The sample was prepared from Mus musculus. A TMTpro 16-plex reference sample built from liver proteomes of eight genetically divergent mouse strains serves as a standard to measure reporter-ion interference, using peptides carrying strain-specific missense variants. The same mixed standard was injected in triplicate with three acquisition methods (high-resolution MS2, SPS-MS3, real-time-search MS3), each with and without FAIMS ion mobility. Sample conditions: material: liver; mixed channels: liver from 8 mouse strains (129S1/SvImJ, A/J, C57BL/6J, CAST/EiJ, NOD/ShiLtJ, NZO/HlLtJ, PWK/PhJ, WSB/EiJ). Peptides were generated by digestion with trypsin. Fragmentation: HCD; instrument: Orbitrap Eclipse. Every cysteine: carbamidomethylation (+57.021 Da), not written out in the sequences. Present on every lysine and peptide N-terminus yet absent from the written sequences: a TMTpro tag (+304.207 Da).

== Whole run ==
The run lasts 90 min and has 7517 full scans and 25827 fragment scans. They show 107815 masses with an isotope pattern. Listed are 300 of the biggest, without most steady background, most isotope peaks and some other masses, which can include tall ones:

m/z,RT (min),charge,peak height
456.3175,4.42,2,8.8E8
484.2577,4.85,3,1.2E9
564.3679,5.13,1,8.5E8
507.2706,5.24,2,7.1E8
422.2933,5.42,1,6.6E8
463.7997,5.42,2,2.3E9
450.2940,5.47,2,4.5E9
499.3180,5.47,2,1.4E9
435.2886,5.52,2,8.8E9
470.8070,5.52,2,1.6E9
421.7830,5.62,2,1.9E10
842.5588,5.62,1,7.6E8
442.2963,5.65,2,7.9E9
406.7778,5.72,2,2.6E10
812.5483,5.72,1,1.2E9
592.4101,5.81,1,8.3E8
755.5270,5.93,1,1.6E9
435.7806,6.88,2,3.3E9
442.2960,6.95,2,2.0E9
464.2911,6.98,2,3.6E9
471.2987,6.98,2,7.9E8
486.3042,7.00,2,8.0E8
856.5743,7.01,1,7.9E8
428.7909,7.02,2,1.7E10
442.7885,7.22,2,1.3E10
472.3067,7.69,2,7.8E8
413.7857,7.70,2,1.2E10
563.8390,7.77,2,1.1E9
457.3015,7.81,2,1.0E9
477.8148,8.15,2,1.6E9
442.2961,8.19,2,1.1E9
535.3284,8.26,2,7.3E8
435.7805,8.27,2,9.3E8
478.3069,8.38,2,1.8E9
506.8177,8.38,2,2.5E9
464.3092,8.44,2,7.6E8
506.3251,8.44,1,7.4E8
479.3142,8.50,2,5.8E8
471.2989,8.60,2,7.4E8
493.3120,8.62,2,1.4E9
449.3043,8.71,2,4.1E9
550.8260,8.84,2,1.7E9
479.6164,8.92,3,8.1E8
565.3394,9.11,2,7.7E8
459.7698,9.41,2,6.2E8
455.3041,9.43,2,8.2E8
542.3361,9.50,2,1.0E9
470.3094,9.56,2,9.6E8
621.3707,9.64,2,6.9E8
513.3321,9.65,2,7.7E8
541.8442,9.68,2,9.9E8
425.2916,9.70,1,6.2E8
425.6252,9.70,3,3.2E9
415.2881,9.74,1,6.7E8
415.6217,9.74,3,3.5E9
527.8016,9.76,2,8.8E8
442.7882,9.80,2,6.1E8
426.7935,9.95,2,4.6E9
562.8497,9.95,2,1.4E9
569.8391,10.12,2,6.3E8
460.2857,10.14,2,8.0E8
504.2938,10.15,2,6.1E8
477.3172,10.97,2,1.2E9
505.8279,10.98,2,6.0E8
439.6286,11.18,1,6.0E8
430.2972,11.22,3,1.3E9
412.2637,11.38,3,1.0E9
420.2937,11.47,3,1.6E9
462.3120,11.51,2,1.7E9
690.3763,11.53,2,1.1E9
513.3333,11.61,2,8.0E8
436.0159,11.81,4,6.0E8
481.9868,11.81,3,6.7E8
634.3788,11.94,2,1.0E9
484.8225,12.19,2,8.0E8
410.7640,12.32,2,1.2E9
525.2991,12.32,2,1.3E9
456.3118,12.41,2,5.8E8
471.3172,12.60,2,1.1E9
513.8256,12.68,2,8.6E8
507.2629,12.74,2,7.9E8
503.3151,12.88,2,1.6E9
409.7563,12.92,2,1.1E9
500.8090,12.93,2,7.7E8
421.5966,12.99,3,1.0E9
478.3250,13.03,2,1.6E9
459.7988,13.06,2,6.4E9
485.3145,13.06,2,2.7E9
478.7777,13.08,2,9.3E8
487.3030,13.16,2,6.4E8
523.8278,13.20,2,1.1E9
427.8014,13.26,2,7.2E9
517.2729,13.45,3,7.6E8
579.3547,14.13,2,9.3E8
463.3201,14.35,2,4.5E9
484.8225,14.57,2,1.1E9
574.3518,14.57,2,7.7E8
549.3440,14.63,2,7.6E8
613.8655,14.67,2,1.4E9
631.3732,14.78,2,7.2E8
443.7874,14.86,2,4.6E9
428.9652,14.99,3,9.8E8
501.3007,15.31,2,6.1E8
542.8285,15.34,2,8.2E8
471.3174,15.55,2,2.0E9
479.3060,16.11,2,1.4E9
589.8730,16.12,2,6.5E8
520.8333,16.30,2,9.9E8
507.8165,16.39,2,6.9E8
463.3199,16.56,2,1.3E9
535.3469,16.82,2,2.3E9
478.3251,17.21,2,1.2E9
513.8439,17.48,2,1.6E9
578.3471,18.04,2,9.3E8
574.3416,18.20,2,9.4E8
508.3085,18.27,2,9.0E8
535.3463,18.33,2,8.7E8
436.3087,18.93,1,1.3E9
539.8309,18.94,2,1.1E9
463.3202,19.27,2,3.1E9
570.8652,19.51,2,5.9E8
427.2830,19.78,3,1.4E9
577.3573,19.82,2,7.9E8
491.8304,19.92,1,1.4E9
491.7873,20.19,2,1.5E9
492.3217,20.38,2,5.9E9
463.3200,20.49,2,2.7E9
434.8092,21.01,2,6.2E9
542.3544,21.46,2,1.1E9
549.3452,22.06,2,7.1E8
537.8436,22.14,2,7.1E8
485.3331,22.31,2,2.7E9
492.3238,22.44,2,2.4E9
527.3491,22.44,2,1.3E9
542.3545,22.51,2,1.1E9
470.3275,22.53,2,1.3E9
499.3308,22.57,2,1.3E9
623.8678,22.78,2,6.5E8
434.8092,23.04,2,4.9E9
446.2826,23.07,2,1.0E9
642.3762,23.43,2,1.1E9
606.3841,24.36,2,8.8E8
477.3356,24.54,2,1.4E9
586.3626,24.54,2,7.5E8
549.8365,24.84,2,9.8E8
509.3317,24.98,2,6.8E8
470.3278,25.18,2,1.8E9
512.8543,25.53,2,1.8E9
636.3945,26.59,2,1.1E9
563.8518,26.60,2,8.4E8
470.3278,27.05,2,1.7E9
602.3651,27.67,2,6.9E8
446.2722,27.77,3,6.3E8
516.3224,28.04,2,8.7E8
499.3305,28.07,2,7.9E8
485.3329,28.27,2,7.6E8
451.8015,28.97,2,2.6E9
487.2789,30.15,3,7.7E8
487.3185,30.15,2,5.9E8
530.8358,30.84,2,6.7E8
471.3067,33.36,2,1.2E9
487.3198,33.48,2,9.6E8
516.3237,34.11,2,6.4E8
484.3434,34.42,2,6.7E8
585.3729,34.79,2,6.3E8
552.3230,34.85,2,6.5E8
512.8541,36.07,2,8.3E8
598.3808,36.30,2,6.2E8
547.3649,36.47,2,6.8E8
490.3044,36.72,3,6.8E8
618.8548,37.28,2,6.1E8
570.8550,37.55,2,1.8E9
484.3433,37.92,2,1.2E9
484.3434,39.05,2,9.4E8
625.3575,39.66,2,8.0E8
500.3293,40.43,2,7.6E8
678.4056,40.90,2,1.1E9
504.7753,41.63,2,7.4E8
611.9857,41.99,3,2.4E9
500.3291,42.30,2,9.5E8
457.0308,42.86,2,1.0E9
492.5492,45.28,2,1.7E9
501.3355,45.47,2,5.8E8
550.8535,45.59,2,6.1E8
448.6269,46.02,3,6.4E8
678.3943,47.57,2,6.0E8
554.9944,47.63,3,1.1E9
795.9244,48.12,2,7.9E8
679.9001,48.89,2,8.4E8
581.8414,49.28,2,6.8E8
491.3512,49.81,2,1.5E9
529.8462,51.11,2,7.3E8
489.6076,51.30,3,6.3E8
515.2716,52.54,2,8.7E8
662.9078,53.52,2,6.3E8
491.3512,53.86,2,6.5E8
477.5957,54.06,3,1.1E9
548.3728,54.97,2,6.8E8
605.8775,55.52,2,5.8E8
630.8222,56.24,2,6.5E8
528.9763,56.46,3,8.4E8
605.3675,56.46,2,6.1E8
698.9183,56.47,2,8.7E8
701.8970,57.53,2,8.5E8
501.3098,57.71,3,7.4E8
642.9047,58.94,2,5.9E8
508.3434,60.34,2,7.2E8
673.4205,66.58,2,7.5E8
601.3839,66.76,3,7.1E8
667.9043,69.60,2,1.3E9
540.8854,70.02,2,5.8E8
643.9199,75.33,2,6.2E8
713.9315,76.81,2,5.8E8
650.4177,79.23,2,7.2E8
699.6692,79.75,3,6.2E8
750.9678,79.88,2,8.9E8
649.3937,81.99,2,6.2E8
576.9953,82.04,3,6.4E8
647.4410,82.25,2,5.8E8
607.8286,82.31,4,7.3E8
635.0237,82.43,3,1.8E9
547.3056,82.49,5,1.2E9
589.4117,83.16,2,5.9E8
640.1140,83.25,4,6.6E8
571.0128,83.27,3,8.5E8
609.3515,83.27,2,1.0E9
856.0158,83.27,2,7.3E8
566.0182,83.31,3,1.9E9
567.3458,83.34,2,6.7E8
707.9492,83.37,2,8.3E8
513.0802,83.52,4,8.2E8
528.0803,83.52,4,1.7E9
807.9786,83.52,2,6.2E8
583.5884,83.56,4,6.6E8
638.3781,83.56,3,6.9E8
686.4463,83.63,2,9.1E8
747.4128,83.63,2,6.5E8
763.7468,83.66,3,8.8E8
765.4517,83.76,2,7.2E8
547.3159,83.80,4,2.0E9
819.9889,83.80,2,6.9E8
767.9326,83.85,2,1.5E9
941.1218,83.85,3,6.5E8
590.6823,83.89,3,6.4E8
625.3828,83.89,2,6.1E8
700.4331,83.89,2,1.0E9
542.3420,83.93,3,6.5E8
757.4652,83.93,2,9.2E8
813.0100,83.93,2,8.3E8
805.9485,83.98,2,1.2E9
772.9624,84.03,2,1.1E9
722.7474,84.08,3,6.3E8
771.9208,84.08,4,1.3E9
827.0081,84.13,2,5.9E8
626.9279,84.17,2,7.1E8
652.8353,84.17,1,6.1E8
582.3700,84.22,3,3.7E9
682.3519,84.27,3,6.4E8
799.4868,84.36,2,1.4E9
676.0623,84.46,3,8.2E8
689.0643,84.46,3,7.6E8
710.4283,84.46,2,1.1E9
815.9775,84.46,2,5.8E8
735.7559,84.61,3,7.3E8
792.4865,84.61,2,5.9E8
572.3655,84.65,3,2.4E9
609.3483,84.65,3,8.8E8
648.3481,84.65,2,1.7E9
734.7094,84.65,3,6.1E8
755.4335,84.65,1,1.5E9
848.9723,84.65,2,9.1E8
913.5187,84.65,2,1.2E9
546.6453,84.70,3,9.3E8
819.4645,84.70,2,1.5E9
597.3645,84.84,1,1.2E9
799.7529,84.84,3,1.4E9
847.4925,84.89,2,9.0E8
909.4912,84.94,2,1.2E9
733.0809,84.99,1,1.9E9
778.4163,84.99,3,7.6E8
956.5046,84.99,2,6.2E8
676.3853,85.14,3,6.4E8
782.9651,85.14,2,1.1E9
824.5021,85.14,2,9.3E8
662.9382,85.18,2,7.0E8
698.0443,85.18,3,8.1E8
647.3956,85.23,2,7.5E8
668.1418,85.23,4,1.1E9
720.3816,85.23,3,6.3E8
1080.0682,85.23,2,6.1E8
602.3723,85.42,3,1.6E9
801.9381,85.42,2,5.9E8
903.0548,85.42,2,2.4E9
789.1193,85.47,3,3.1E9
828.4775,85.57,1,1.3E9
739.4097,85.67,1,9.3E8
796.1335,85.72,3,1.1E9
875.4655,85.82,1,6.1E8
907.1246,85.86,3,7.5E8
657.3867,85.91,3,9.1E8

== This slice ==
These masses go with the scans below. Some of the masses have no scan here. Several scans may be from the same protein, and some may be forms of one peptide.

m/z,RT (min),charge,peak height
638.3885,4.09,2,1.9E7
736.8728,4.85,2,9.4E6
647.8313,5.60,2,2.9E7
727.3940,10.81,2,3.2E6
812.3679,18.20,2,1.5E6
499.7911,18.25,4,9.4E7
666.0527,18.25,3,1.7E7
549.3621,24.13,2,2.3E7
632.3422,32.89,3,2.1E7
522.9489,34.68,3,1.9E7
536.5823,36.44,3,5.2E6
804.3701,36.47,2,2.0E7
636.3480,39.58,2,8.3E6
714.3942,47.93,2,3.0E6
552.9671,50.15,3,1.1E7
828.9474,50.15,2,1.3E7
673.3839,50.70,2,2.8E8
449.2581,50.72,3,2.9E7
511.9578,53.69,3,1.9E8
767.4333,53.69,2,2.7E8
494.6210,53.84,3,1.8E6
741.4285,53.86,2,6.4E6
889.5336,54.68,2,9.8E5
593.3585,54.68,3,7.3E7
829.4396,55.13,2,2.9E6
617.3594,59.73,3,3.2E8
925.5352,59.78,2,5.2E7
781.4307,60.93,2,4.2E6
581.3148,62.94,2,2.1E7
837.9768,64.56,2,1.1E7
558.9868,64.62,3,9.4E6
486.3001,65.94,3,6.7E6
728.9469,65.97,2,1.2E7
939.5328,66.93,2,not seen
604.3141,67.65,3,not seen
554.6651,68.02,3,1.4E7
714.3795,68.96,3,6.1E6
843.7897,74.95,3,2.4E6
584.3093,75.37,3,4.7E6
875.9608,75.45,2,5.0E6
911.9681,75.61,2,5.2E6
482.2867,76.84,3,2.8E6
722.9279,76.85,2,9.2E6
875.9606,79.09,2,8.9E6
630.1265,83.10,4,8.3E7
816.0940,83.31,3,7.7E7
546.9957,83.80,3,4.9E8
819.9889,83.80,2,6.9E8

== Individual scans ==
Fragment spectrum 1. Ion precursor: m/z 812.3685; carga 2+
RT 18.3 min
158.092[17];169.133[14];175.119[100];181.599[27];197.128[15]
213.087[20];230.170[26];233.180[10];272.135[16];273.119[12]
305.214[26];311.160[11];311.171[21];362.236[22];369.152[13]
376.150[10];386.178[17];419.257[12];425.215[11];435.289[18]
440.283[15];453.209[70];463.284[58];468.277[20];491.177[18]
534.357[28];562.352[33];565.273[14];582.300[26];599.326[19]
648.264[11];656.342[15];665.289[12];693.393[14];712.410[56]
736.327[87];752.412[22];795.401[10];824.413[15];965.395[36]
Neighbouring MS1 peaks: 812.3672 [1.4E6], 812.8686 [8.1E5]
Interpreted peaks:
- y1 +R, 175.119
- y3 +YD, 453.209
- y5 +PD, 665.289
- y6 +A, 736.327
- b1 +Y, 468.277
- y1-NH3, 158.092
- y2-H2O, 272.135
- y2-NH3, 273.119
- y5-NH3, 648.264
- b5-CH4SO, 824.413
- a1, 440.283
- int. PDY, 376.150
- int. PDYD, 491.177
- cleaved tag, 305.214
Possible peptides:
1. YTM(ox)GDAPDYDR | near certain

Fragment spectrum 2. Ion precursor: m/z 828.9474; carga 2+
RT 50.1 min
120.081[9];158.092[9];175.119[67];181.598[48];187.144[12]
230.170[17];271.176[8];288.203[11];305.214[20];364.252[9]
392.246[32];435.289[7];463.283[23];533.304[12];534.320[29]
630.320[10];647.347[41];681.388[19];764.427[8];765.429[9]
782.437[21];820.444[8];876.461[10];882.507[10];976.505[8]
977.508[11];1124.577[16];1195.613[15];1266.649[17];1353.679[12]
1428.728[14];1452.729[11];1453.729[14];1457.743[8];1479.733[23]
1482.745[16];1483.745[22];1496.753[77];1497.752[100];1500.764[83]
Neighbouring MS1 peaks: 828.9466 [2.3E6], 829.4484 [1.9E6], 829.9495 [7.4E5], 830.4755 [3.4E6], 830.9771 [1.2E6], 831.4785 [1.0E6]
Interpreted peaks:
- y1 +R, 175.119
- y2 +I, 288.203
- y5 +GST, 533.304
- y6 +N, 647.347
- y9 +TVE, 976.505
- b1 +S, 392.246
- b2 +A, 463.283
- b3 +A, 534.320
- b4 +F, 681.388
- b5 +T, 782.437
- y1-NH3, 158.092
- y2-NH3, 271.176
- y6-NH3, 630.320
- b5-H2O, 764.427
- a1, 364.252
- a2, 435.289
- imm. F, 120.081
- cleaved tag, 305.214
Possible peptides:
1. SAAFTVENGSTIR | near certain

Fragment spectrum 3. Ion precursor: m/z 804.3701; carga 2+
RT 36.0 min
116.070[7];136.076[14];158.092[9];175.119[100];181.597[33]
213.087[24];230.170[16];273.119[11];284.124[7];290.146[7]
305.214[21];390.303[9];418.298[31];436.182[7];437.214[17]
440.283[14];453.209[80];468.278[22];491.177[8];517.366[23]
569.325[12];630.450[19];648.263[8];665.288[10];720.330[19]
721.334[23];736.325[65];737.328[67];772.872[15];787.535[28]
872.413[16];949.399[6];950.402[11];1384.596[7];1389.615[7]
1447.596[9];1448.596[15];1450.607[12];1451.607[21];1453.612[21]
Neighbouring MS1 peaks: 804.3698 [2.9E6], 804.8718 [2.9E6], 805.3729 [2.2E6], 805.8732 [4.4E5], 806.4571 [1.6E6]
Relative to scan 1, the neutral mass is about 16.00 Da lighter. The peaks in common include scan 1's b1, y1, y3, y5 and y6.
Interpreted peaks:
- y1 +R, 175.119
- y2 +D, 290.146
- y3 +Y, 453.209
- y5 +PD, 665.288
- y6 +A, 736.325
- b1 +Y, 468.278
- b2 +T, 569.325
- b5 +MGD, 872.413
- y1-NH3, 158.092
- y2-NH3, 273.119
- y3-NH3, 436.182
- y5-NH3, 648.263
- a1, 440.283
- int. PD, 213.087
- int. DAP, 284.124
- int. PDYD, 491.177
- imm. Y, 136.076
- cleaved tag, 305.214
Possible peptides:
1. YTMGDAPDYDR | near certain

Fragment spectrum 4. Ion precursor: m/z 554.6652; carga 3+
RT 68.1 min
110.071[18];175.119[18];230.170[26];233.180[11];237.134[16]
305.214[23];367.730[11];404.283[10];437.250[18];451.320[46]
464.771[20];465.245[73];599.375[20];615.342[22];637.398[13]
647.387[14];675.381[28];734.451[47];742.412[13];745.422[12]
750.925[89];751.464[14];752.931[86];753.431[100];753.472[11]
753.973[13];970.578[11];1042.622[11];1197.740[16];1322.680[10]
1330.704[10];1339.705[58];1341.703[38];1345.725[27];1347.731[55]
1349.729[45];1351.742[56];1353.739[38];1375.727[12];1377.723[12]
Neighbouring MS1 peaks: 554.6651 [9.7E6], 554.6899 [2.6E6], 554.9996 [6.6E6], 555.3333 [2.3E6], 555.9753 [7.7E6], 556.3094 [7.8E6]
Interpreted peaks:
- y1 +K, 451.320
- y2 +W, 637.398
- y3 +P, 734.451
- y3++, 367.730
- y7, 1197.740
- y7++, 599.375
- b1 +C, 465.245
- b3 +PL, 675.381
- b5++ +PR, 464.771
- y5-NH3, 970.578
- a1, 437.250
- a3, 647.387
- cleaved tag, 305.214
Possible peptides:
1. CPLPRPWK | near certain

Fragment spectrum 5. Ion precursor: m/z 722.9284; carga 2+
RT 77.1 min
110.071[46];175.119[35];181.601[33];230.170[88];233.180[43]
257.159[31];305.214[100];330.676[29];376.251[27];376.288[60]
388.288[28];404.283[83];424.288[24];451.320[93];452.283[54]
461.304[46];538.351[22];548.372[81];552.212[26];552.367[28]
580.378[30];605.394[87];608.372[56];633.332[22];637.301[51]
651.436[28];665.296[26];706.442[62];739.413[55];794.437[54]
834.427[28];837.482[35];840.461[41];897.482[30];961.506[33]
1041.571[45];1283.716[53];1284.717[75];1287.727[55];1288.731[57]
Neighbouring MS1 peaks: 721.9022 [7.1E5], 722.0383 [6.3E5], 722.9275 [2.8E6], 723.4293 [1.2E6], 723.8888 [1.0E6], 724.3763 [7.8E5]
Interpreted peaks:
- y1 +K, 451.320
- y2 +P, 548.372
- y3 +G, 605.394
- y4 +T, 706.442
- y5 +M, 837.482
- y7 +GF, 1041.571
- b1 +V, 404.283
- b2 +G, 461.304
- b3 +F, 608.372
- b4 +M, 739.413
- b5 +T, 840.461
- b6 +G, 897.482
- a1, 376.288
- a3, 580.378
- cleaved tag, 305.214
Possible peptides:
1. VGFMTGPK | near certain

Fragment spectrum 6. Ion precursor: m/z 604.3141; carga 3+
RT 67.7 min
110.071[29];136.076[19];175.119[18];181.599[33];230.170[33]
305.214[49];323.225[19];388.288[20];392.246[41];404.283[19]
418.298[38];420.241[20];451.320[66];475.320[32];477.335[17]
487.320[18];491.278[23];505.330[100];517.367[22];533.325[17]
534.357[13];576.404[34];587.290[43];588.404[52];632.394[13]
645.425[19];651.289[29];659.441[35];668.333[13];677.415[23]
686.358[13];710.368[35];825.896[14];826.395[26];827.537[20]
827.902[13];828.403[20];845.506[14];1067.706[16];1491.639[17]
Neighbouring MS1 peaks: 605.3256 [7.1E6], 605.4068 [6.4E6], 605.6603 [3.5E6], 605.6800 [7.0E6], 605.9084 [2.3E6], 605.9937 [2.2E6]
Interpreted peaks:
- y1 +R, 175.119
- y6, 651.289
- b2 +GI, 475.320
- b3 +L, 588.404
- b4 +A, 659.441
- b6 +AD, 845.506
- y6-CH4SO, 587.290
- y7-CH4SO, 686.358
- cleaved tag, 305.214
Possible peptides:
1. GILAADESVGTM(ox)GNR | very likely

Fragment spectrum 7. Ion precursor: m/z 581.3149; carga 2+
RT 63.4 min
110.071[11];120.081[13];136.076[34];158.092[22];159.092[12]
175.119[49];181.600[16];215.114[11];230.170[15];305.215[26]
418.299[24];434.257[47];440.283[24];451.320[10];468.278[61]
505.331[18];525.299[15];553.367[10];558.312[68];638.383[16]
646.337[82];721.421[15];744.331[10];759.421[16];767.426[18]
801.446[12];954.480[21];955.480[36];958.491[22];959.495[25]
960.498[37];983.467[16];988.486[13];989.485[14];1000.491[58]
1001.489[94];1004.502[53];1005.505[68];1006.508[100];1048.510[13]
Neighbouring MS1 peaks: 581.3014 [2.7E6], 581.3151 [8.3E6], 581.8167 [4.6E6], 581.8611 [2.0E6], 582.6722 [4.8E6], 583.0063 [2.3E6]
Interpreted peaks:
- y1 +R, 175.119
- y6, 744.331
- b1 +L, 418.299
- b2 +S, 505.331
- b4 +FS(fo), 767.426
- y1-NH3, 158.092
- y2-NH3, 215.114
- imm. F, 120.081
- imm. Y, 136.076
- cleaved tag, 305.215
Possible peptides:
1. LSFS(fo)YGR | very likely

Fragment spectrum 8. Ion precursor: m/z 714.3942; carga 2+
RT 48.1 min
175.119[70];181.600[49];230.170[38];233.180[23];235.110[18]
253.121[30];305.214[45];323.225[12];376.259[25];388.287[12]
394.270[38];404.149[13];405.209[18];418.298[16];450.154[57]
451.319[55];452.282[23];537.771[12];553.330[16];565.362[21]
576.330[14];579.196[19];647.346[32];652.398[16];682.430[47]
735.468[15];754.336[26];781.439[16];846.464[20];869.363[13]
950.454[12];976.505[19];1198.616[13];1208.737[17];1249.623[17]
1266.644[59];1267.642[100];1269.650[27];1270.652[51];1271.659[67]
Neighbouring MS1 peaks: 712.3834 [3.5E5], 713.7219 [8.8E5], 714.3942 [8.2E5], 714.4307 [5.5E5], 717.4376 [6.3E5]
Against scan 2, the neutral mass is about 229.11 Da lighter. Recurring here: scan 2's y1, y6 and y9. Moved by the same mass: that scan's b4 to 452.282 (b1 here), b5 to 553.330 (b2 here).
Interpreted peaks:
- y1 +R, 175.119
- y6, 647.346
- y9 +TVE, 976.505
- b1 +F, 452.282
- b2 +T, 553.330
- b3 +V, 652.398
- b4 +E, 781.439
- cleaved tag, 305.214
Possible peptides:
1. FTVENGSTIR | near certain

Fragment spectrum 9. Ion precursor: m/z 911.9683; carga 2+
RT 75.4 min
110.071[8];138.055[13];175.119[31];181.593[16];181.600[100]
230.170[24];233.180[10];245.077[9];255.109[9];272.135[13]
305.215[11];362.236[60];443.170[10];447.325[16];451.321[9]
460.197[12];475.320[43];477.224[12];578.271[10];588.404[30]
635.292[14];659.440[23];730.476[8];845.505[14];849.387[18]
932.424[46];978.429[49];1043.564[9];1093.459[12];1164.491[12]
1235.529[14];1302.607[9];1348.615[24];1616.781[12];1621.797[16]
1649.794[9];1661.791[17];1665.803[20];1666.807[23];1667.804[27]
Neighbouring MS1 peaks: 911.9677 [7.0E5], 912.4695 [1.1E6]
Against scan 6, this peptide measures about 12.00 Da heavier. The peaks in common include scan 6's b2, b3, b4, b6 and y1.
Interpreted peaks:
- y1 +R, 175.119
- y4 +MGN, 477.224
- y5 +T, 578.271
- y6 +G, 635.292
- y8 +S(fo)V, 849.387
- y9 +E, 978.429
- y10 +D, 1093.459
- y11 +A, 1164.491
- y12 +A, 1235.529
- y13 +L, 1348.615
- b1 +G, 362.236
- b2 +I, 475.320
- b3 +L, 588.404
- b4 +A, 659.440
- b5 +A, 730.476
- b6 +D, 845.505
- y2-NH3, 272.135
- y4-NH3, 460.197
- a2, 447.325
- int. DE, 245.077
- cleaved tag, 305.215
Possible peptides:
1. GILAADES(fo)VGTMGNR | likely

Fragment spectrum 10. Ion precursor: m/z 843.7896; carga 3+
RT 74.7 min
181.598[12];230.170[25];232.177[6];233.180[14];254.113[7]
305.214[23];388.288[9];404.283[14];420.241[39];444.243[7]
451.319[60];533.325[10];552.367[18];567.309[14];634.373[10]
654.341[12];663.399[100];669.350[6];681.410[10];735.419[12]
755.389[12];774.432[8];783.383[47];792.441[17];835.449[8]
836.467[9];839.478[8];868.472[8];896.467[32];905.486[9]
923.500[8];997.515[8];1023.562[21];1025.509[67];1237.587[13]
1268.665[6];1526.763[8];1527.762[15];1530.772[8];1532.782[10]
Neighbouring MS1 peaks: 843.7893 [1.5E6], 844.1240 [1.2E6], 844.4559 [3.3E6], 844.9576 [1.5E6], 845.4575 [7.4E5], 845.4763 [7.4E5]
Interpreted peaks:
- y1 +K, 451.319
- y2 +T, 552.367
- y3 +E, 681.410
- y5 +SA, 839.478
- y5++, 420.241
- y7 +PS, 1023.562
- b1 +V, 404.283
- b2 +E, 533.325
- b3 +T, 634.373
- b4 +T, 735.419
- b5 +T, 836.467
- b6 +S, 923.500
- y3-H2O, 663.399
- b6-H2O, 905.486
- cleaved tag, 305.214
Possible peptides:
1. VETTTSLENGGLPSSAETK | near certain
Apparently also in the isolation window: DFSELEPDK, 2+, precursor 844.46. Ions: b2 567.309, b3 654.341, b4 783.383, y4 792.441, b5 896.467, b6 1025.509, b8 1237.587, y8 1268.665

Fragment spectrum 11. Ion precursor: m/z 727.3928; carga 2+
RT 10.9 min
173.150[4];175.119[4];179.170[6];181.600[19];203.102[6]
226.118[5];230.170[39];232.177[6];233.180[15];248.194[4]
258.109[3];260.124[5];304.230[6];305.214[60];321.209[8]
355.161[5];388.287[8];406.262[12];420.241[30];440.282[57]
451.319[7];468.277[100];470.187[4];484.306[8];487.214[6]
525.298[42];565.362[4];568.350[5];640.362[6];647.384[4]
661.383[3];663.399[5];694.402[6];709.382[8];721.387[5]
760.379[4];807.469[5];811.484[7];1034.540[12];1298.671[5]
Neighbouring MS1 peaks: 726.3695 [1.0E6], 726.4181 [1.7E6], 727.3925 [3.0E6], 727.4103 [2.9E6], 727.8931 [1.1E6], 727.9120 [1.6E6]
Interpreted peaks:
- y1 +K, 451.319
- y2 +N, 565.362
- y3 +E, 694.402
- y6 +PQD, 1034.540
- b1 +D, 420.241
- b4 +PQD, 760.379
- cleaved tag, 305.214
Possible peptides:
1. DPQDENK | very likely

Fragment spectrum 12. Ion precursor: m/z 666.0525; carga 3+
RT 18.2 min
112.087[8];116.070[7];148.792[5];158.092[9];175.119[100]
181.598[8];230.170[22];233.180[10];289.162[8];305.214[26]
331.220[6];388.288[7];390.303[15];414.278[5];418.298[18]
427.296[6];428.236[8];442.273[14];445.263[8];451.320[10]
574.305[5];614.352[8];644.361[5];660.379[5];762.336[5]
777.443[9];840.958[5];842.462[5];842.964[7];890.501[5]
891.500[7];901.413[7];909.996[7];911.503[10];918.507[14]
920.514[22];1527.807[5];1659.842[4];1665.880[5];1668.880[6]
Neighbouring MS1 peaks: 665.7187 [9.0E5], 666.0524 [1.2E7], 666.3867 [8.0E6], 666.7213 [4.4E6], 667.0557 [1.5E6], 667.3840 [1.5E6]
Interpreted peaks:
- y1 +R, 175.119
- y2 +R, 331.220
- y3 +N, 445.263
- y4 +E, 574.305
- b1 +I, 418.298
- y1-NH3, 158.092
- y3-NH3, 428.236
- y7-NH3, 901.413
- a1, 390.303
- parent-NH3+++, 660.379
- imm. R-NH3, 112.087
- cleaved tag, 305.214
Possible peptides:
1. IKVENTEENRR | near certain

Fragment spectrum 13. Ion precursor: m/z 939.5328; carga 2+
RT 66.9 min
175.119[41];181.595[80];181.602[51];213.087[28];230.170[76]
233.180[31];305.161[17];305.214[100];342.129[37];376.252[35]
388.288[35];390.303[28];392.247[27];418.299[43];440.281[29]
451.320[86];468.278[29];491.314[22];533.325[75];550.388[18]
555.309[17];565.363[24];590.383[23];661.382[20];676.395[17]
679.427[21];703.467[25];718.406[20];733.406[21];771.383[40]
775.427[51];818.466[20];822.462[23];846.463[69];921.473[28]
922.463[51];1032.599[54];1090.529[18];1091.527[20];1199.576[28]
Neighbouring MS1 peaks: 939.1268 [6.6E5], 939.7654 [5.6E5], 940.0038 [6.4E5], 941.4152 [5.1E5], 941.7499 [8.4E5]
Interpreted peaks:
- y1 +K, 451.320
- y2 +N, 565.363
- y5 +AGT(fo), 822.462
- y6++ +L, 468.278
- y7 +P, 1032.599
- b1 +L, 418.299
- b2 +D, 533.325
- b3 +Q, 661.382
- b4 +G, 718.406
- b5 +G, 775.427
- b6 +A, 846.463
- y3-H2O, 676.395
- a1, 390.303
- a6, 818.466
- cleaved tag, 305.214
Possible peptides:
1. LDQGGAPLAGT(fo)NK | very likely

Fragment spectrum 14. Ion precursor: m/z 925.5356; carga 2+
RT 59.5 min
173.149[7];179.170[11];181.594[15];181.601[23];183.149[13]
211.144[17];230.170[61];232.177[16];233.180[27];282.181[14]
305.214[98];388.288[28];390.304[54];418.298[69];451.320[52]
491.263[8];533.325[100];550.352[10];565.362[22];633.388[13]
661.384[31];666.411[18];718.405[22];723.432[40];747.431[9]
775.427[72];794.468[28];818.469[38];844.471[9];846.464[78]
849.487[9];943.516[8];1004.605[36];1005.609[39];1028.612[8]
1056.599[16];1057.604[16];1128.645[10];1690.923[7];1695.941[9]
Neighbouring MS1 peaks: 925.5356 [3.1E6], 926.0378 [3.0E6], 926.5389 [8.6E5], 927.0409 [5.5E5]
Relative to scan 13, the neutral mass is about 27.99 Da lighter. Shared peaks include that scan's b1, b2, b3, b4, b5, b6, y1 and y2. Moved by the same mass: scan 13's y5 to 794.468, y7 to 1004.605.
Interpreted peaks:
- y1 +K, 451.320
- y2 +N, 565.362
- y3 +T, 666.411
- y4 +G, 723.432
- y5 +A, 794.468
- y7 +PL, 1004.605
- b1 +L, 418.298
- b2 +D, 533.325
- b3 +Q, 661.384
- b4 +G, 718.405
- b5 +G, 775.427
- b6 +A, 846.464
- b7 +P, 943.516
- b8 +L, 1056.599
- a1, 390.304
- a3, 633.388
- a5, 747.431
- a6, 818.469
- a8, 1028.612
- int. PL-CO, 183.149
- int. PL, 211.144
- int. APL, 282.181
- cleaved tag, 305.214
- y7 M+1, 1005.609
- b8 M+1, 1057.604
Possible peptides:
1. LDQGGAPLAGTNK | near certain

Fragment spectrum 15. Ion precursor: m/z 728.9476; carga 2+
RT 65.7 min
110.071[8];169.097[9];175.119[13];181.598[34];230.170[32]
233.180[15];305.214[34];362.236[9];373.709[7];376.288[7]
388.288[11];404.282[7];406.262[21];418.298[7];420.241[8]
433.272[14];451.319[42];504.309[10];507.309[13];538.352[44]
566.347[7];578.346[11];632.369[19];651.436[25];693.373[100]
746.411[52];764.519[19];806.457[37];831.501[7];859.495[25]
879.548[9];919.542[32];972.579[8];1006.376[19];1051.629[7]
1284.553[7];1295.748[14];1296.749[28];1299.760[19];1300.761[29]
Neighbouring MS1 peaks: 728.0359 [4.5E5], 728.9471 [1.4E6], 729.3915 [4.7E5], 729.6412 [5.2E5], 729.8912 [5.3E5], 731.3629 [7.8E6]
Interpreted peaks:
- y1 +K, 451.319
- y2 +S, 538.352
- y3 +L, 651.436
- y4 +I, 764.519
- y5 +D, 879.548
- y7 +TA, 1051.629
- b1 +T, 406.262
- b2 +T, 507.309
- b3 +A, 578.346
- b4 +D, 693.373
- b5 +I, 806.457
- b6 +L, 919.542
- cleaved tag, 305.214
Possible peptides:
1. TTADILSK | near certain

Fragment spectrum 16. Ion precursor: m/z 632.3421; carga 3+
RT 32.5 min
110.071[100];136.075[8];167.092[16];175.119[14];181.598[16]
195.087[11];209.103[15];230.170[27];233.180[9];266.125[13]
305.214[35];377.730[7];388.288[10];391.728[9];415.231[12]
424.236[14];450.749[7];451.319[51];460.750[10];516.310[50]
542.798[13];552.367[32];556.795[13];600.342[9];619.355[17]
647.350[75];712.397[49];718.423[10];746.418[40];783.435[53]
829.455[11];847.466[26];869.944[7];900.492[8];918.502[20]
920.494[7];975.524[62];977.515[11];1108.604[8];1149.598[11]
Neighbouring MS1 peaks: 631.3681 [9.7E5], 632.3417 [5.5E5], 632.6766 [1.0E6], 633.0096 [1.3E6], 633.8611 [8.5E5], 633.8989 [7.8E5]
Interpreted peaks:
- y1 +K, 451.319
- y2 +T, 552.367
- y3 +C, 712.397
- y4 +A, 783.435
- y5 +H, 920.494
- y5++, 460.750
- y6 +G, 977.515
- y8 +TA, 1149.598
- b2 +PN, 516.310
- b3 +M, 647.350
- b4 +V, 746.418
- b5 +T, 847.466
- b6 +A, 918.502
- b7 +G, 975.524
- b8++ +H, 556.795
- b5-H2O, 829.455
- b6-H2O, 900.492
- a3, 619.355
- a4, 718.423
- int. GH-CO, 167.092
- int. GH, 195.087
- int. HA, 209.103
- int. AGH, 266.125
- imm. H, 110.071
- cleaved tag, 305.214
Possible peptides:
1. PNMVTAGHACTK | near certain

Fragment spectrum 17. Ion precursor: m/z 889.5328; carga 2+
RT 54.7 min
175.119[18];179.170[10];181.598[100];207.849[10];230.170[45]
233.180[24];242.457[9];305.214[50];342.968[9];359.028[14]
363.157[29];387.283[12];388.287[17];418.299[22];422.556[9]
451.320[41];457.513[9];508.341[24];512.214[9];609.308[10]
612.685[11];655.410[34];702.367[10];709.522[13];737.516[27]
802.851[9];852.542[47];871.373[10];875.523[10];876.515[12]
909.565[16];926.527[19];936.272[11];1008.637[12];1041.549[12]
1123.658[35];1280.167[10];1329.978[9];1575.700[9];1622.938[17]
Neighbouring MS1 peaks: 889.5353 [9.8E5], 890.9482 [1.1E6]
Interpreted peaks:
- y1 +K, 451.320
- y2 +G, 508.341
- y3 +F, 655.410
- y6 +GVD, 926.527
- y7 +D, 1041.549
- b1 +K, 737.516
- b2 +D, 852.542
- b3 +G, 909.565
- b4 +V, 1008.637
- b5 +D, 1123.658
- a1, 709.522
- cleaved tag, 305.214
Possible peptides:
1. KDGVDFGK | near certain

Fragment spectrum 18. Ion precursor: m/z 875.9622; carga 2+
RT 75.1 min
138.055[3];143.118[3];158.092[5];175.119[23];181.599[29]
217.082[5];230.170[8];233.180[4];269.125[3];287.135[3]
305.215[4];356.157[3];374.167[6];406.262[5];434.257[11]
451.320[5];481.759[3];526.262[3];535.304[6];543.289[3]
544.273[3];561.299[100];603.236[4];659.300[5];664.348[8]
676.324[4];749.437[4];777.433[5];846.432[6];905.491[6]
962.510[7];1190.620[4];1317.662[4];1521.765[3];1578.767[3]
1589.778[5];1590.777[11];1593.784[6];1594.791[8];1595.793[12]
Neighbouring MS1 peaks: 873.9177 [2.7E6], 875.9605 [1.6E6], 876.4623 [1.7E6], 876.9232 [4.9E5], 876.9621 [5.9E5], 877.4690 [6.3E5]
Interpreted peaks:
- y1 +R, 175.119
- y5, 561.299
- y6 +D, 676.324
- y8 +GL, 846.432
- y12, 1317.662
- b1 +E, 434.257
- b2 +T, 535.304
- b3 +T(fo), 664.348
- b4 +I, 777.433
- b5 +Q, 905.491
- b6 +G, 962.510
- b8 +LD, 1190.620
- y1-NH3, 158.092
- y2-NH3, 287.135
- y3-NH3, 374.167
- y5-H2O, 543.289
- y5-NH3, 544.273
- y6-NH3, 659.300
- a1, 406.262
- a4, 749.437
- int. SE, 217.082
- cleaved tag, 305.215
Possible peptides:
1. ETT(fo)IQGLDGLSER | very likely

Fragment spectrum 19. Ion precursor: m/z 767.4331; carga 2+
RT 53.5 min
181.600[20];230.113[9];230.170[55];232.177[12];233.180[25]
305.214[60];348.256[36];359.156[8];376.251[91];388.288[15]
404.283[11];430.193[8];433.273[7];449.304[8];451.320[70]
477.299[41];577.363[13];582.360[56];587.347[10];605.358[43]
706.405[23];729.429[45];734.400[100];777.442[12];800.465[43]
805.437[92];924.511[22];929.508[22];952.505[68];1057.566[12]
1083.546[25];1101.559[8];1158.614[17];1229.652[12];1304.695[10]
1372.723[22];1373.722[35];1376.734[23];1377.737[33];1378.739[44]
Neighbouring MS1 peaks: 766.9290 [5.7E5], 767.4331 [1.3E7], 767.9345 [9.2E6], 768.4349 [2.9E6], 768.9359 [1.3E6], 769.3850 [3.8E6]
Interpreted peaks:
- y1 +K, 451.320
- y2 +M, 582.360
- y3 +F, 729.429
- y4 +A, 800.465
- y5 +E, 929.508
- y6 +Q, 1057.566
- y7 +T, 1158.614
- b1 +A, 376.251
- b2 +T, 477.299
- b3 +Q, 605.358
- b4 +E, 734.400
- b5 +A, 805.437
- b6 +F, 952.505
- b7 +M, 1083.546
- b3-H2O, 587.347
- a1, 348.256
- a2, 449.304
- a3, 577.363
- a4, 706.405
- a5, 777.442
- a6, 924.511
- int. TQ, 230.113
- int. TQE, 359.156
- int. TQEA, 430.193
- cleaved tag, 305.214
Possible peptides:
1. ATQEAFMK | near certain

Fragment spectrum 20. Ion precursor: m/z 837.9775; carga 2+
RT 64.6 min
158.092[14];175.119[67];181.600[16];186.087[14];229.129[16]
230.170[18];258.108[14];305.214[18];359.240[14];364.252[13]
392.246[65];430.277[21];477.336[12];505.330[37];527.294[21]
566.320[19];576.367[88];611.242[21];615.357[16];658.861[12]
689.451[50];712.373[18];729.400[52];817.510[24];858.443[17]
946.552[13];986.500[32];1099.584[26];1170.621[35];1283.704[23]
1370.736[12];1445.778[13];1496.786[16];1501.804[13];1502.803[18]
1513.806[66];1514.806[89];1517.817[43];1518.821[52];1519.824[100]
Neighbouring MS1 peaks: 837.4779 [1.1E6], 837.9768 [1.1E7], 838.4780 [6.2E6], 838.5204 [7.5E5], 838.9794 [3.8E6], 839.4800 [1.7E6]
Interpreted peaks:
- y1 +R, 175.119
- y3 +LA, 359.240
- y4 +A, 430.277
- y6 +AN, 615.357
- y7 +N, 729.400
- y8 +E, 858.443
- y9 +Q, 986.500
- y10 +I, 1099.584
- y11 +A, 1170.621
- y12 +L, 1283.704
- b1 +S, 392.246
- b2 +L, 505.330
- b3 +A, 576.367
- b4 +I, 689.451
- b5 +Q, 817.510
- b6 +E, 946.552
- y1-NH3, 158.092
- y2-NH3, 229.129
- y5-NH3, 527.294
- y7-NH3, 712.373
- a1, 364.252
- a2, 477.336
- int. NA, 186.087
- int. QE, 258.108
- cleaved tag, 305.214
Possible peptides:
1. SLAIQENANALAR | near certain

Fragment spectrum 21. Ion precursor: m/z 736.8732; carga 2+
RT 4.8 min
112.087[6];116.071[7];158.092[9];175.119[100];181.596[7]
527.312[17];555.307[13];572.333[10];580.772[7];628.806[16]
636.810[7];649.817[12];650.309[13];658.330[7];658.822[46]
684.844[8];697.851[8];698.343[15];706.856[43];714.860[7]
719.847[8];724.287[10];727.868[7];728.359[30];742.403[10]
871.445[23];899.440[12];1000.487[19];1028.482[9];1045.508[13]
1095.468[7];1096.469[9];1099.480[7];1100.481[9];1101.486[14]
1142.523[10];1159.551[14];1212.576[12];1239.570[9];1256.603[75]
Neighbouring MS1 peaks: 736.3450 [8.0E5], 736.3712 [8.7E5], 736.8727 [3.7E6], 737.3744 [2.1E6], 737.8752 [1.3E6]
Interpreted peaks:
- y1 +R, 175.119
- b2 +VE(na), 555.307
- b5 +NTE, 899.440
- b6 +E, 1028.482
- b7 +N, 1142.523
- b8++ +R, 649.817
- y1-NH3, 158.092
- a2, 527.312
- a5, 871.445
- a6, 1000.487
- parent-H2O++, 727.868
- parent-NH3++, 728.359
- imm. R-NH3, 112.087
Possible peptides:
1. VENTEENRR, carrying a sodium ion in place of a proton (+21.982 Da) at an undetermined site | very likely

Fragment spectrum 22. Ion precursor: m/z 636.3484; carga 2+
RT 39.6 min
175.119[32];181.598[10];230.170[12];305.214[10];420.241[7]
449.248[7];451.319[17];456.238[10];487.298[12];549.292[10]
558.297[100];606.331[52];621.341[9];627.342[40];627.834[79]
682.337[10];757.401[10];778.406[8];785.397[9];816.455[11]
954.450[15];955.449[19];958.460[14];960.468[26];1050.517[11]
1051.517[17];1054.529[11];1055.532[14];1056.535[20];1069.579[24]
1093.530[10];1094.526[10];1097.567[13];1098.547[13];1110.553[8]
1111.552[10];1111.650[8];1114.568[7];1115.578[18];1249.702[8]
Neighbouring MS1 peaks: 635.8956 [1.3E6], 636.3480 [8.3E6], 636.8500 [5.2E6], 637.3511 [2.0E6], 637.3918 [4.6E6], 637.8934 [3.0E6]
Interpreted peaks: none
Possible peptides: no reliable match

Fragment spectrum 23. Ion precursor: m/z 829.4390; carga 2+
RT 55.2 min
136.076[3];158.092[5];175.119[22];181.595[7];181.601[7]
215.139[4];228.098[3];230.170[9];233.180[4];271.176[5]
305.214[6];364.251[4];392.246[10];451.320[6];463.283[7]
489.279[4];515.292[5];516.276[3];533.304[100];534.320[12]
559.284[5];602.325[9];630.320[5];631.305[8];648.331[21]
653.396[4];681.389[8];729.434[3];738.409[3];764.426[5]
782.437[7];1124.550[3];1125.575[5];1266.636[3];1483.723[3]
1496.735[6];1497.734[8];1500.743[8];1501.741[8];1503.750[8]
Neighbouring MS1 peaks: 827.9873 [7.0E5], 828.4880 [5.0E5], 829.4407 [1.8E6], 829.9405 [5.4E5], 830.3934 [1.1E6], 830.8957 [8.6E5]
Compared with scan 2, this peptide measures about 0.98 Da heavier. The peaks in common include scan 2's b1, b2, b3, b4, b5, y1 and y5. Moved by the same mass: that scan's y6 to 648.331.
Interpreted peaks:
- y1 +R, 175.119
- y5, 533.304
- y6 +N(deam), 648.331
- y10, 1124.550
- y12 +AA, 1266.636
- b1 +S, 392.246
- b2 +A, 463.283
- b3 +A, 534.320
- b4 +F, 681.389
- b5 +T, 782.437
- b8 +VEN(deam), 1125.575
- y1-NH3, 158.092
- y2-NH3, 271.176
- y5-H2O, 515.292
- y5-NH3, 516.276
- y6-H2O, 630.320
- y6-NH3, 631.305
- b5-H2O, 764.426
- a1, 364.251
- a4, 653.396
- int. TI, 215.139
- cleaved tag, 305.214
Possible peptides:
1. SAAFTVEN(deam)GSTIR | near certain

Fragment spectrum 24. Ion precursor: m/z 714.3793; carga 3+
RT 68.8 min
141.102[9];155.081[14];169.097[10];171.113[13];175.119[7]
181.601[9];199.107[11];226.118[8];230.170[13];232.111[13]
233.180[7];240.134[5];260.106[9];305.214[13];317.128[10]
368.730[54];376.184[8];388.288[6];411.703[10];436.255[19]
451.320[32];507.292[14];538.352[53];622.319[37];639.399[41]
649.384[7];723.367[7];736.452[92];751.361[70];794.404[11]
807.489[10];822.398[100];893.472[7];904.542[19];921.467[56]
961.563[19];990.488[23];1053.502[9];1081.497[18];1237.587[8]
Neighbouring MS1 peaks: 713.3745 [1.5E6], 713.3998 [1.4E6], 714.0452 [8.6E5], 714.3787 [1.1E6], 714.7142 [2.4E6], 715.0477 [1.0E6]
Interpreted peaks:
- y1 +K, 451.320
- y2 +S, 538.352
- y3 +T, 639.399
- y4 +P, 736.452
- y4++, 368.730
- y5 +A, 807.489
- y6 +P, 904.542
- y7 +G, 961.563
- b1 +M, 436.255
- b2 +A, 507.292
- b3 +D, 622.319
- b4 +E, 751.361
- b5 +A, 822.398
- b6 +V, 921.467
- b7 +C, 1081.497
- b9 +VG, 1237.587
- a4, 723.367
- a5, 794.404
- a6, 893.472
- a7, 1053.502
- int. PA-CO, 141.102
- int. GP, 155.081
- int. PA, 169.097
- int. AV, 171.113
- int. PT, 199.107
- int. GPA, 226.118
- int. VC-CO, 232.111
- int. VC, 260.106
- int. CVG, 317.128
- cleaved tag, 305.214
Possible peptides:
1. MADEAVCVGPAPTSK | near certain

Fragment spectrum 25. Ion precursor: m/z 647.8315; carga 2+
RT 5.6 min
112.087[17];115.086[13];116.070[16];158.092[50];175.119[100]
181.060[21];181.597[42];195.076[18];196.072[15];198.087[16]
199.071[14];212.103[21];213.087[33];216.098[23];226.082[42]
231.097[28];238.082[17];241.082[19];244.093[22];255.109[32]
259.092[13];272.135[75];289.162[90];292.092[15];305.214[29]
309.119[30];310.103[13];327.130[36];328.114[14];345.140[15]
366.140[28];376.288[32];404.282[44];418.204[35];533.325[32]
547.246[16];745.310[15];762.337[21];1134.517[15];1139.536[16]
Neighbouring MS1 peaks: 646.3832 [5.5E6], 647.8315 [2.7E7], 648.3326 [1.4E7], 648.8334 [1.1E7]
Interpreted peaks:
- y1 +R, 175.119
- y2 +N, 289.162
- y3 +E, 418.204
- y4 +E, 547.246
- y6 +NT, 762.337
- b1 +V, 404.282
- b2 +E, 533.325
- y1-NH3, 158.092
- y2-NH3, 272.135
- y6-NH3, 745.310
- a1, 376.288
- int. NT-H2O, 198.087
- int. TE-H2O, 213.087
- int. NT, 216.098
- int. EN-H2O, 226.082
- int. TE, 231.097
- int. EE-H2O, 241.082
- int. EN, 244.093
- int. EE, 259.092
- int. ENT-H2O, 327.130
- int. ENT, 345.140
- imm. R-NH3, 112.087
- cleaved tag, 305.214
Possible peptides:
1. VENTEENR | near certain

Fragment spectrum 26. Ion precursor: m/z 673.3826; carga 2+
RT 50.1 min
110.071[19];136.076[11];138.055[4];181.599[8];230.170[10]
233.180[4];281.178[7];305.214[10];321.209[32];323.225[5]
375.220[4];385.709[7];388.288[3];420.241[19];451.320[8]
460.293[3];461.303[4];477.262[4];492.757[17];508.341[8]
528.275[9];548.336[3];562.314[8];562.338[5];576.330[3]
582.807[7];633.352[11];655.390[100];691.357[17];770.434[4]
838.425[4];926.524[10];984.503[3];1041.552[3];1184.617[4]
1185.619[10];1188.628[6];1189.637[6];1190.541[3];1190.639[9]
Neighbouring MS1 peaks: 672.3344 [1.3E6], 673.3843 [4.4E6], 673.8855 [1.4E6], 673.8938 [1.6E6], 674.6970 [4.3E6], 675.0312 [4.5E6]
Against scan 17, this peptide measures about 432.30 Da lighter. Shared peaks include scan 17's y1, y2 and y6. Shifted by that mass: that scan's b2 to 420.241 (b1 here), b3 to 477.262 (b2 here), b4 to 576.330 (b3 here), b5 to 691.357 (b4 here).
Interpreted peaks:
- y1 +K, 451.320
- y2 +G, 508.341
- y4 +DF, 770.434
- y6 +GV, 926.524
- b1 +D, 420.241
- b2 +G, 477.262
- b3 +V, 576.330
- b4 +D, 691.357
- b5 +F, 838.425
- a3, 548.336
- cleaved tag, 305.214
Possible peptides:
1. DGVDFGK | near certain

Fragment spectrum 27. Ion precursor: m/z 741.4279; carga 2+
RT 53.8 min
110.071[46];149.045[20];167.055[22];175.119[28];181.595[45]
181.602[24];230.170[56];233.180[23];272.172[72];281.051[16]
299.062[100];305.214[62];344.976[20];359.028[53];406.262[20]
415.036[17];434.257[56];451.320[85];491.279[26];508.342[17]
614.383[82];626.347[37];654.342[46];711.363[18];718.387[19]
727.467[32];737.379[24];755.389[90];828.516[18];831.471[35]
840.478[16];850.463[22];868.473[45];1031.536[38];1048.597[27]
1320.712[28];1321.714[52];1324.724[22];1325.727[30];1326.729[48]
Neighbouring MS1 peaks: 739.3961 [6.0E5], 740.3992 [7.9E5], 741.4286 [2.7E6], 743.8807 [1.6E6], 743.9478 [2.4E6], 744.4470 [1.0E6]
Interpreted peaks:
- y1 +K, 451.320
- y2 +Y, 614.383
- y3 +I, 727.467
- y4 +T, 828.516
- y6 +GY, 1048.597
- b1 +E, 434.257
- b2 +G, 491.279
- b3 +Y, 654.342
- b4 +T, 755.389
- b5 +I, 868.473
- b6 +Y, 1031.536
- b4-H2O, 737.379
- b5-H2O, 850.463
- a1, 406.262
- a3, 626.347
- a5, 840.478
- cleaved tag, 305.214
Possible peptides:
1. EGYTIYK | near certain

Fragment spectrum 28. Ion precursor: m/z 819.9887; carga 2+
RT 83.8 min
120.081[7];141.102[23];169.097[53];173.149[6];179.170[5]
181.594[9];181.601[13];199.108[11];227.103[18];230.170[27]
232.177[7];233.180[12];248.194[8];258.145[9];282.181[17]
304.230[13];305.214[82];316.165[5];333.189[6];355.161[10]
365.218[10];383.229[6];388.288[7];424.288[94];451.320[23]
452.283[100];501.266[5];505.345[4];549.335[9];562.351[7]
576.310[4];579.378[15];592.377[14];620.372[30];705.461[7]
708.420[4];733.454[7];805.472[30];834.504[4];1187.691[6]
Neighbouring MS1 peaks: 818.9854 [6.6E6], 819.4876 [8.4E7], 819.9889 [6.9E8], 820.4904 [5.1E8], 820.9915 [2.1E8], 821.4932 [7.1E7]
Interpreted peaks:
- y1 +K, 451.320
- y2 +Q, 579.378
- y3 +E, 708.420
- y4 +P, 805.472
- y8, 1187.691
- b1 +F, 452.283
- b2 +P, 549.335
- b3 +A, 620.372
- b4 +L, 733.454
- b5 +T, 834.504
- y2-NH3, 562.351
- a1, 424.288
- a3, 592.377
- a4, 705.461
- int. PA-CO, 141.102
- int. PA, 169.097
- int. TP, 199.108
- int. PE, 227.103
- int. PAL, 282.181
- int. PEQ, 355.161
- int. PALT, 383.229
- imm. F, 120.081
- cleaved tag, 305.214
Possible peptides:
1. FPALTPEQK | near certain

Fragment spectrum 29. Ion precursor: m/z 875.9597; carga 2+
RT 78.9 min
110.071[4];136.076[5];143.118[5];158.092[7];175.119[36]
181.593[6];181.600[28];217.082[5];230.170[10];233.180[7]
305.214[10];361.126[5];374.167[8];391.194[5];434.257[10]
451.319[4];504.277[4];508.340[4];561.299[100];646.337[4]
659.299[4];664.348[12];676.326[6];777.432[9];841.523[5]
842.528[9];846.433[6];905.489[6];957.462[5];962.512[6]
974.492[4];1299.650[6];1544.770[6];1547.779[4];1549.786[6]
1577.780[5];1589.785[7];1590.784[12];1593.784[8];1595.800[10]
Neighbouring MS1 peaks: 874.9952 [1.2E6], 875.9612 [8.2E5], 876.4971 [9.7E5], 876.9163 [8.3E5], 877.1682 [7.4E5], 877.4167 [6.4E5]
Interpreted peaks:
- y1 +R, 175.119
- y3 +SE, 391.194
- y4 +L, 504.277
- y5 +G, 561.299
- y6 +D, 676.326
- y8 +GL, 846.433
- y9 +Q, 974.492
- b1 +E, 434.257
- b3 +T(fo)T, 664.348
- b4 +I, 777.432
- b5 +Q, 905.489
- b6 +G, 962.512
- y1-NH3, 158.092
- y3-NH3, 374.167
- y6-NH3, 659.299
- y9-NH3, 957.462
- y12-H2O, 1299.650
- b3-H2O, 646.337
- int. SE, 217.082
- cleaved tag, 305.214
Possible peptides:
1. ET(fo)TIQGLDGLSER | toss-up
2. ETT(fo)IQGLDGLSER | toss-up
Localization is not certain.

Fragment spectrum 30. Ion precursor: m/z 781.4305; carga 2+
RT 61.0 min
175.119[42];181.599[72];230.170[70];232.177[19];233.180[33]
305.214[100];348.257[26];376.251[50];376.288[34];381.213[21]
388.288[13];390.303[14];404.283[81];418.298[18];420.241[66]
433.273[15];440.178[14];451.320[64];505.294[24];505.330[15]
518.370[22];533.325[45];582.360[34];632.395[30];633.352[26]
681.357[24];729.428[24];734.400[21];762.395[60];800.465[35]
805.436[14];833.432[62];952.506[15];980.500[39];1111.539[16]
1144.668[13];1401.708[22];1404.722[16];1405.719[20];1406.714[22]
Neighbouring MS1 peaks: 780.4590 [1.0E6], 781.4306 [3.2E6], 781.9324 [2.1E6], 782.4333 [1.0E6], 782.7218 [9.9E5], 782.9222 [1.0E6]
Compared with scan 19, this peptide measures about 27.99 Da heavier. Shared peaks include that scan's b1, y1, y2, y3 and y4. Shifted by that mass: that scan's b2 to 505.294, b3 to 633.352, b4 to 762.395, b5 to 833.432, b6 to 980.500.
Interpreted peaks:
- y1 +K, 451.320
- y2 +M, 582.360
- y3 +F, 729.428
- y4 +A, 800.465
- b1 +A, 376.251
- b2 +T(fo), 505.294
- b3 +Q, 633.352
- b4 +E, 762.395
- b5 +A, 833.432
- b6 +F, 980.500
- b7 +M, 1111.539
- a1, 348.257
- a4, 734.400
- a5, 805.436
- a6, 952.506
- cleaved tag, 305.214
Possible peptides:
1. AT(fo)QEAFMK | very likely

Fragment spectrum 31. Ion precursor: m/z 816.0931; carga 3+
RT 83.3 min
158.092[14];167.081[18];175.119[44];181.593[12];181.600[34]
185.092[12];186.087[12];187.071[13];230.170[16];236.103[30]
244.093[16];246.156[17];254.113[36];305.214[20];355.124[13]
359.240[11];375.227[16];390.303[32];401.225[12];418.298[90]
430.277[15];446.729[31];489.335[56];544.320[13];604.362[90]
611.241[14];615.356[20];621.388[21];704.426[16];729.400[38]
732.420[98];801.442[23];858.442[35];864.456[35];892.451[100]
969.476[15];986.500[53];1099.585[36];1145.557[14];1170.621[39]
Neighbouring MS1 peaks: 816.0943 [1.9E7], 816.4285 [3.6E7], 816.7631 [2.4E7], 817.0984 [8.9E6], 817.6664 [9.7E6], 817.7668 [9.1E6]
Compared with scan 20, the neutral mass is about 771.32 Da heavier. Shared peaks include scan 20's y3, y4, y6, y7, y8, y9, y10 and y11.
Interpreted peaks:
- y1 +R, 175.119
- y2 +A, 246.156
- y3 +L, 359.240
- y4 +A, 430.277
- y5 +N, 544.320
- y6 +A, 615.356
- y7 +N, 729.400
- y8 +E, 858.442
- y9 +Q, 986.500
- y10 +I, 1099.585
- y11 +A, 1170.621
- b1 +I, 418.298
- b2 +A, 489.335
- b3 +D, 604.362
- b4 +Q, 732.420
- b5 +C, 892.451
- y1-NH3, 158.092
- y9-NH3, 969.476
- b8-H2O, 1145.557
- a1, 390.303
- a4, 704.426
- a5, 864.456
- int. PS-H2O, 167.081
- int. PS, 185.092
- int. NA, 186.087
- int. AD, 187.071
- int. DQ, 244.093
- cleaved tag, 305.214
Possible peptides:
1. IADQCPSSLAIQENANALAR | near certain

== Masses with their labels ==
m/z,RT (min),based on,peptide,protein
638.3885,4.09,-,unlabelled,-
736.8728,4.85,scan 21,"VENTEENRR, carrying a sodium ion in place of a proton (+21.982 Da) at an undetermined site",Aldob (or a close relative)
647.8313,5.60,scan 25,VENTEENR,Aldob (or a close relative)
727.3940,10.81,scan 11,DPQDENK,Dcun1d2 (or a close relative)
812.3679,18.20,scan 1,YTM(ox)GDAPDYDR,Gstm2 (or a close relative)
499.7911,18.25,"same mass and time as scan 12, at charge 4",IKVENTEENRR,Aldob
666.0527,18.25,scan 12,IKVENTEENRR,Aldob
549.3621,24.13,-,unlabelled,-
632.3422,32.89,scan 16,PNMVTAGHACTK,Aldob
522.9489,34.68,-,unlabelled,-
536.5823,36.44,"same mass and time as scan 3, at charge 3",YTMGDAPDYDR,Gstm2 (or a close relative)
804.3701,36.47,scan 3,YTMGDAPDYDR,Gstm2 (or a close relative)
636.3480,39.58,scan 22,unlabelled,-
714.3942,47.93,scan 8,FTVENGSTIR,Aadat
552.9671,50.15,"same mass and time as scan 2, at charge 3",SAAFTVENGSTIR,Aadat
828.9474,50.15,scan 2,SAAFTVENGSTIR,Aadat
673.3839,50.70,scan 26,DGVDFGK,Aldob
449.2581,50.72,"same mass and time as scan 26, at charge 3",DGVDFGK,Aldob
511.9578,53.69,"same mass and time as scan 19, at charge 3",ATQEAFMK,Aldob
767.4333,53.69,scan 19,ATQEAFMK,Aldob
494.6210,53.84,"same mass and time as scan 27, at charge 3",EGYTIYK,Cluh
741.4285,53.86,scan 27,EGYTIYK,Cluh
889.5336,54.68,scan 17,KDGVDFGK,Aldob
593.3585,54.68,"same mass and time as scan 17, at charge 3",KDGVDFGK,Aldob
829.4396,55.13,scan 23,SAAFTVEN(deam)GSTIR,Aadat
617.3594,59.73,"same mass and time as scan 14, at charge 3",LDQGGAPLAGTNK,Aldob
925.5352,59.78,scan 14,LDQGGAPLAGTNK,Aldob
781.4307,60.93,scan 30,AT(fo)QEAFMK,Aldob
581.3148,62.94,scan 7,LSFS(fo)YGR,Aldob
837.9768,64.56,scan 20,SLAIQENANALAR,Aldob
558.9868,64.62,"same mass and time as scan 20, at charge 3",SLAIQENANALAR,Aldob
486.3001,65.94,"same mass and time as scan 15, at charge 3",TTADILSK,Aadat
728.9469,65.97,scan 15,TTADILSK,Aadat
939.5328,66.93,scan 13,LDQGGAPLAGT(fo)NK,Aldob
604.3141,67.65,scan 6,GILAADESVGTM(ox)GNR,Aldob
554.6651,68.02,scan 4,CPLPRPWK,Aldob
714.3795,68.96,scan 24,MADEAVCVGPAPTSK,Pcca
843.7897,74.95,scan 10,VETTTSLENGGLPSSAETK,Cluh
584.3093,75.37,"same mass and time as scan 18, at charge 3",ETT(fo)IQGLDGLSER,Aldob
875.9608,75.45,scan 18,ETT(fo)IQGLDGLSER,Aldob
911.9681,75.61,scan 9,GILAADES(fo)VGTMGNR (uncertain),"Aldob, if the peptide is right"
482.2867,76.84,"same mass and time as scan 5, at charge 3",VGFMTGPK,Aadat
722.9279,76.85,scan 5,VGFMTGPK,Aadat
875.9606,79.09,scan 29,ET(fo)TIQGLDGLSER (site uncertain),Aldob
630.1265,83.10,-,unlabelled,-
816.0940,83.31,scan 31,IADQCPSSLAIQENANALAR,Aldob
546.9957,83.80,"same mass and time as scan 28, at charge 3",FPALTPEQK,Aldob
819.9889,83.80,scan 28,FPALTPEQK,Aldob

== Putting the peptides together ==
- Scans 2, 5, 8, 15 and 23: 4 peptides of Kynurenine/alpha-aminoadipate aminotransferase, mitochondrial (Aadat, Q9WVM8). These scans cover residues 21-28, 50-62 and 271-278 of its 425 residues.
- Scans 4, 6, 7, 12, 13, 14, 16, 17, 18, 19, 20, 21, 25, 26, 28, 29, 30 and 31: 15 peptides of Fructose-bisphosphate aldolase B (Aldob, Q91Y97). These scans cover residues 5-13, 29-43, 47-57, 109-134, 140-147, 154-173, 231-242, 290-304 and 323-330 of its 364 residues. 2 of the peptides could also come from a close relative. Scan 9 may belong here too.
- Scans 10 and 27: 2 peptides of Clustered mitochondria protein homolog (Cluh, Q5SW19). These scans cover residues 636-654 and 1173-1179 of its 1315 residues.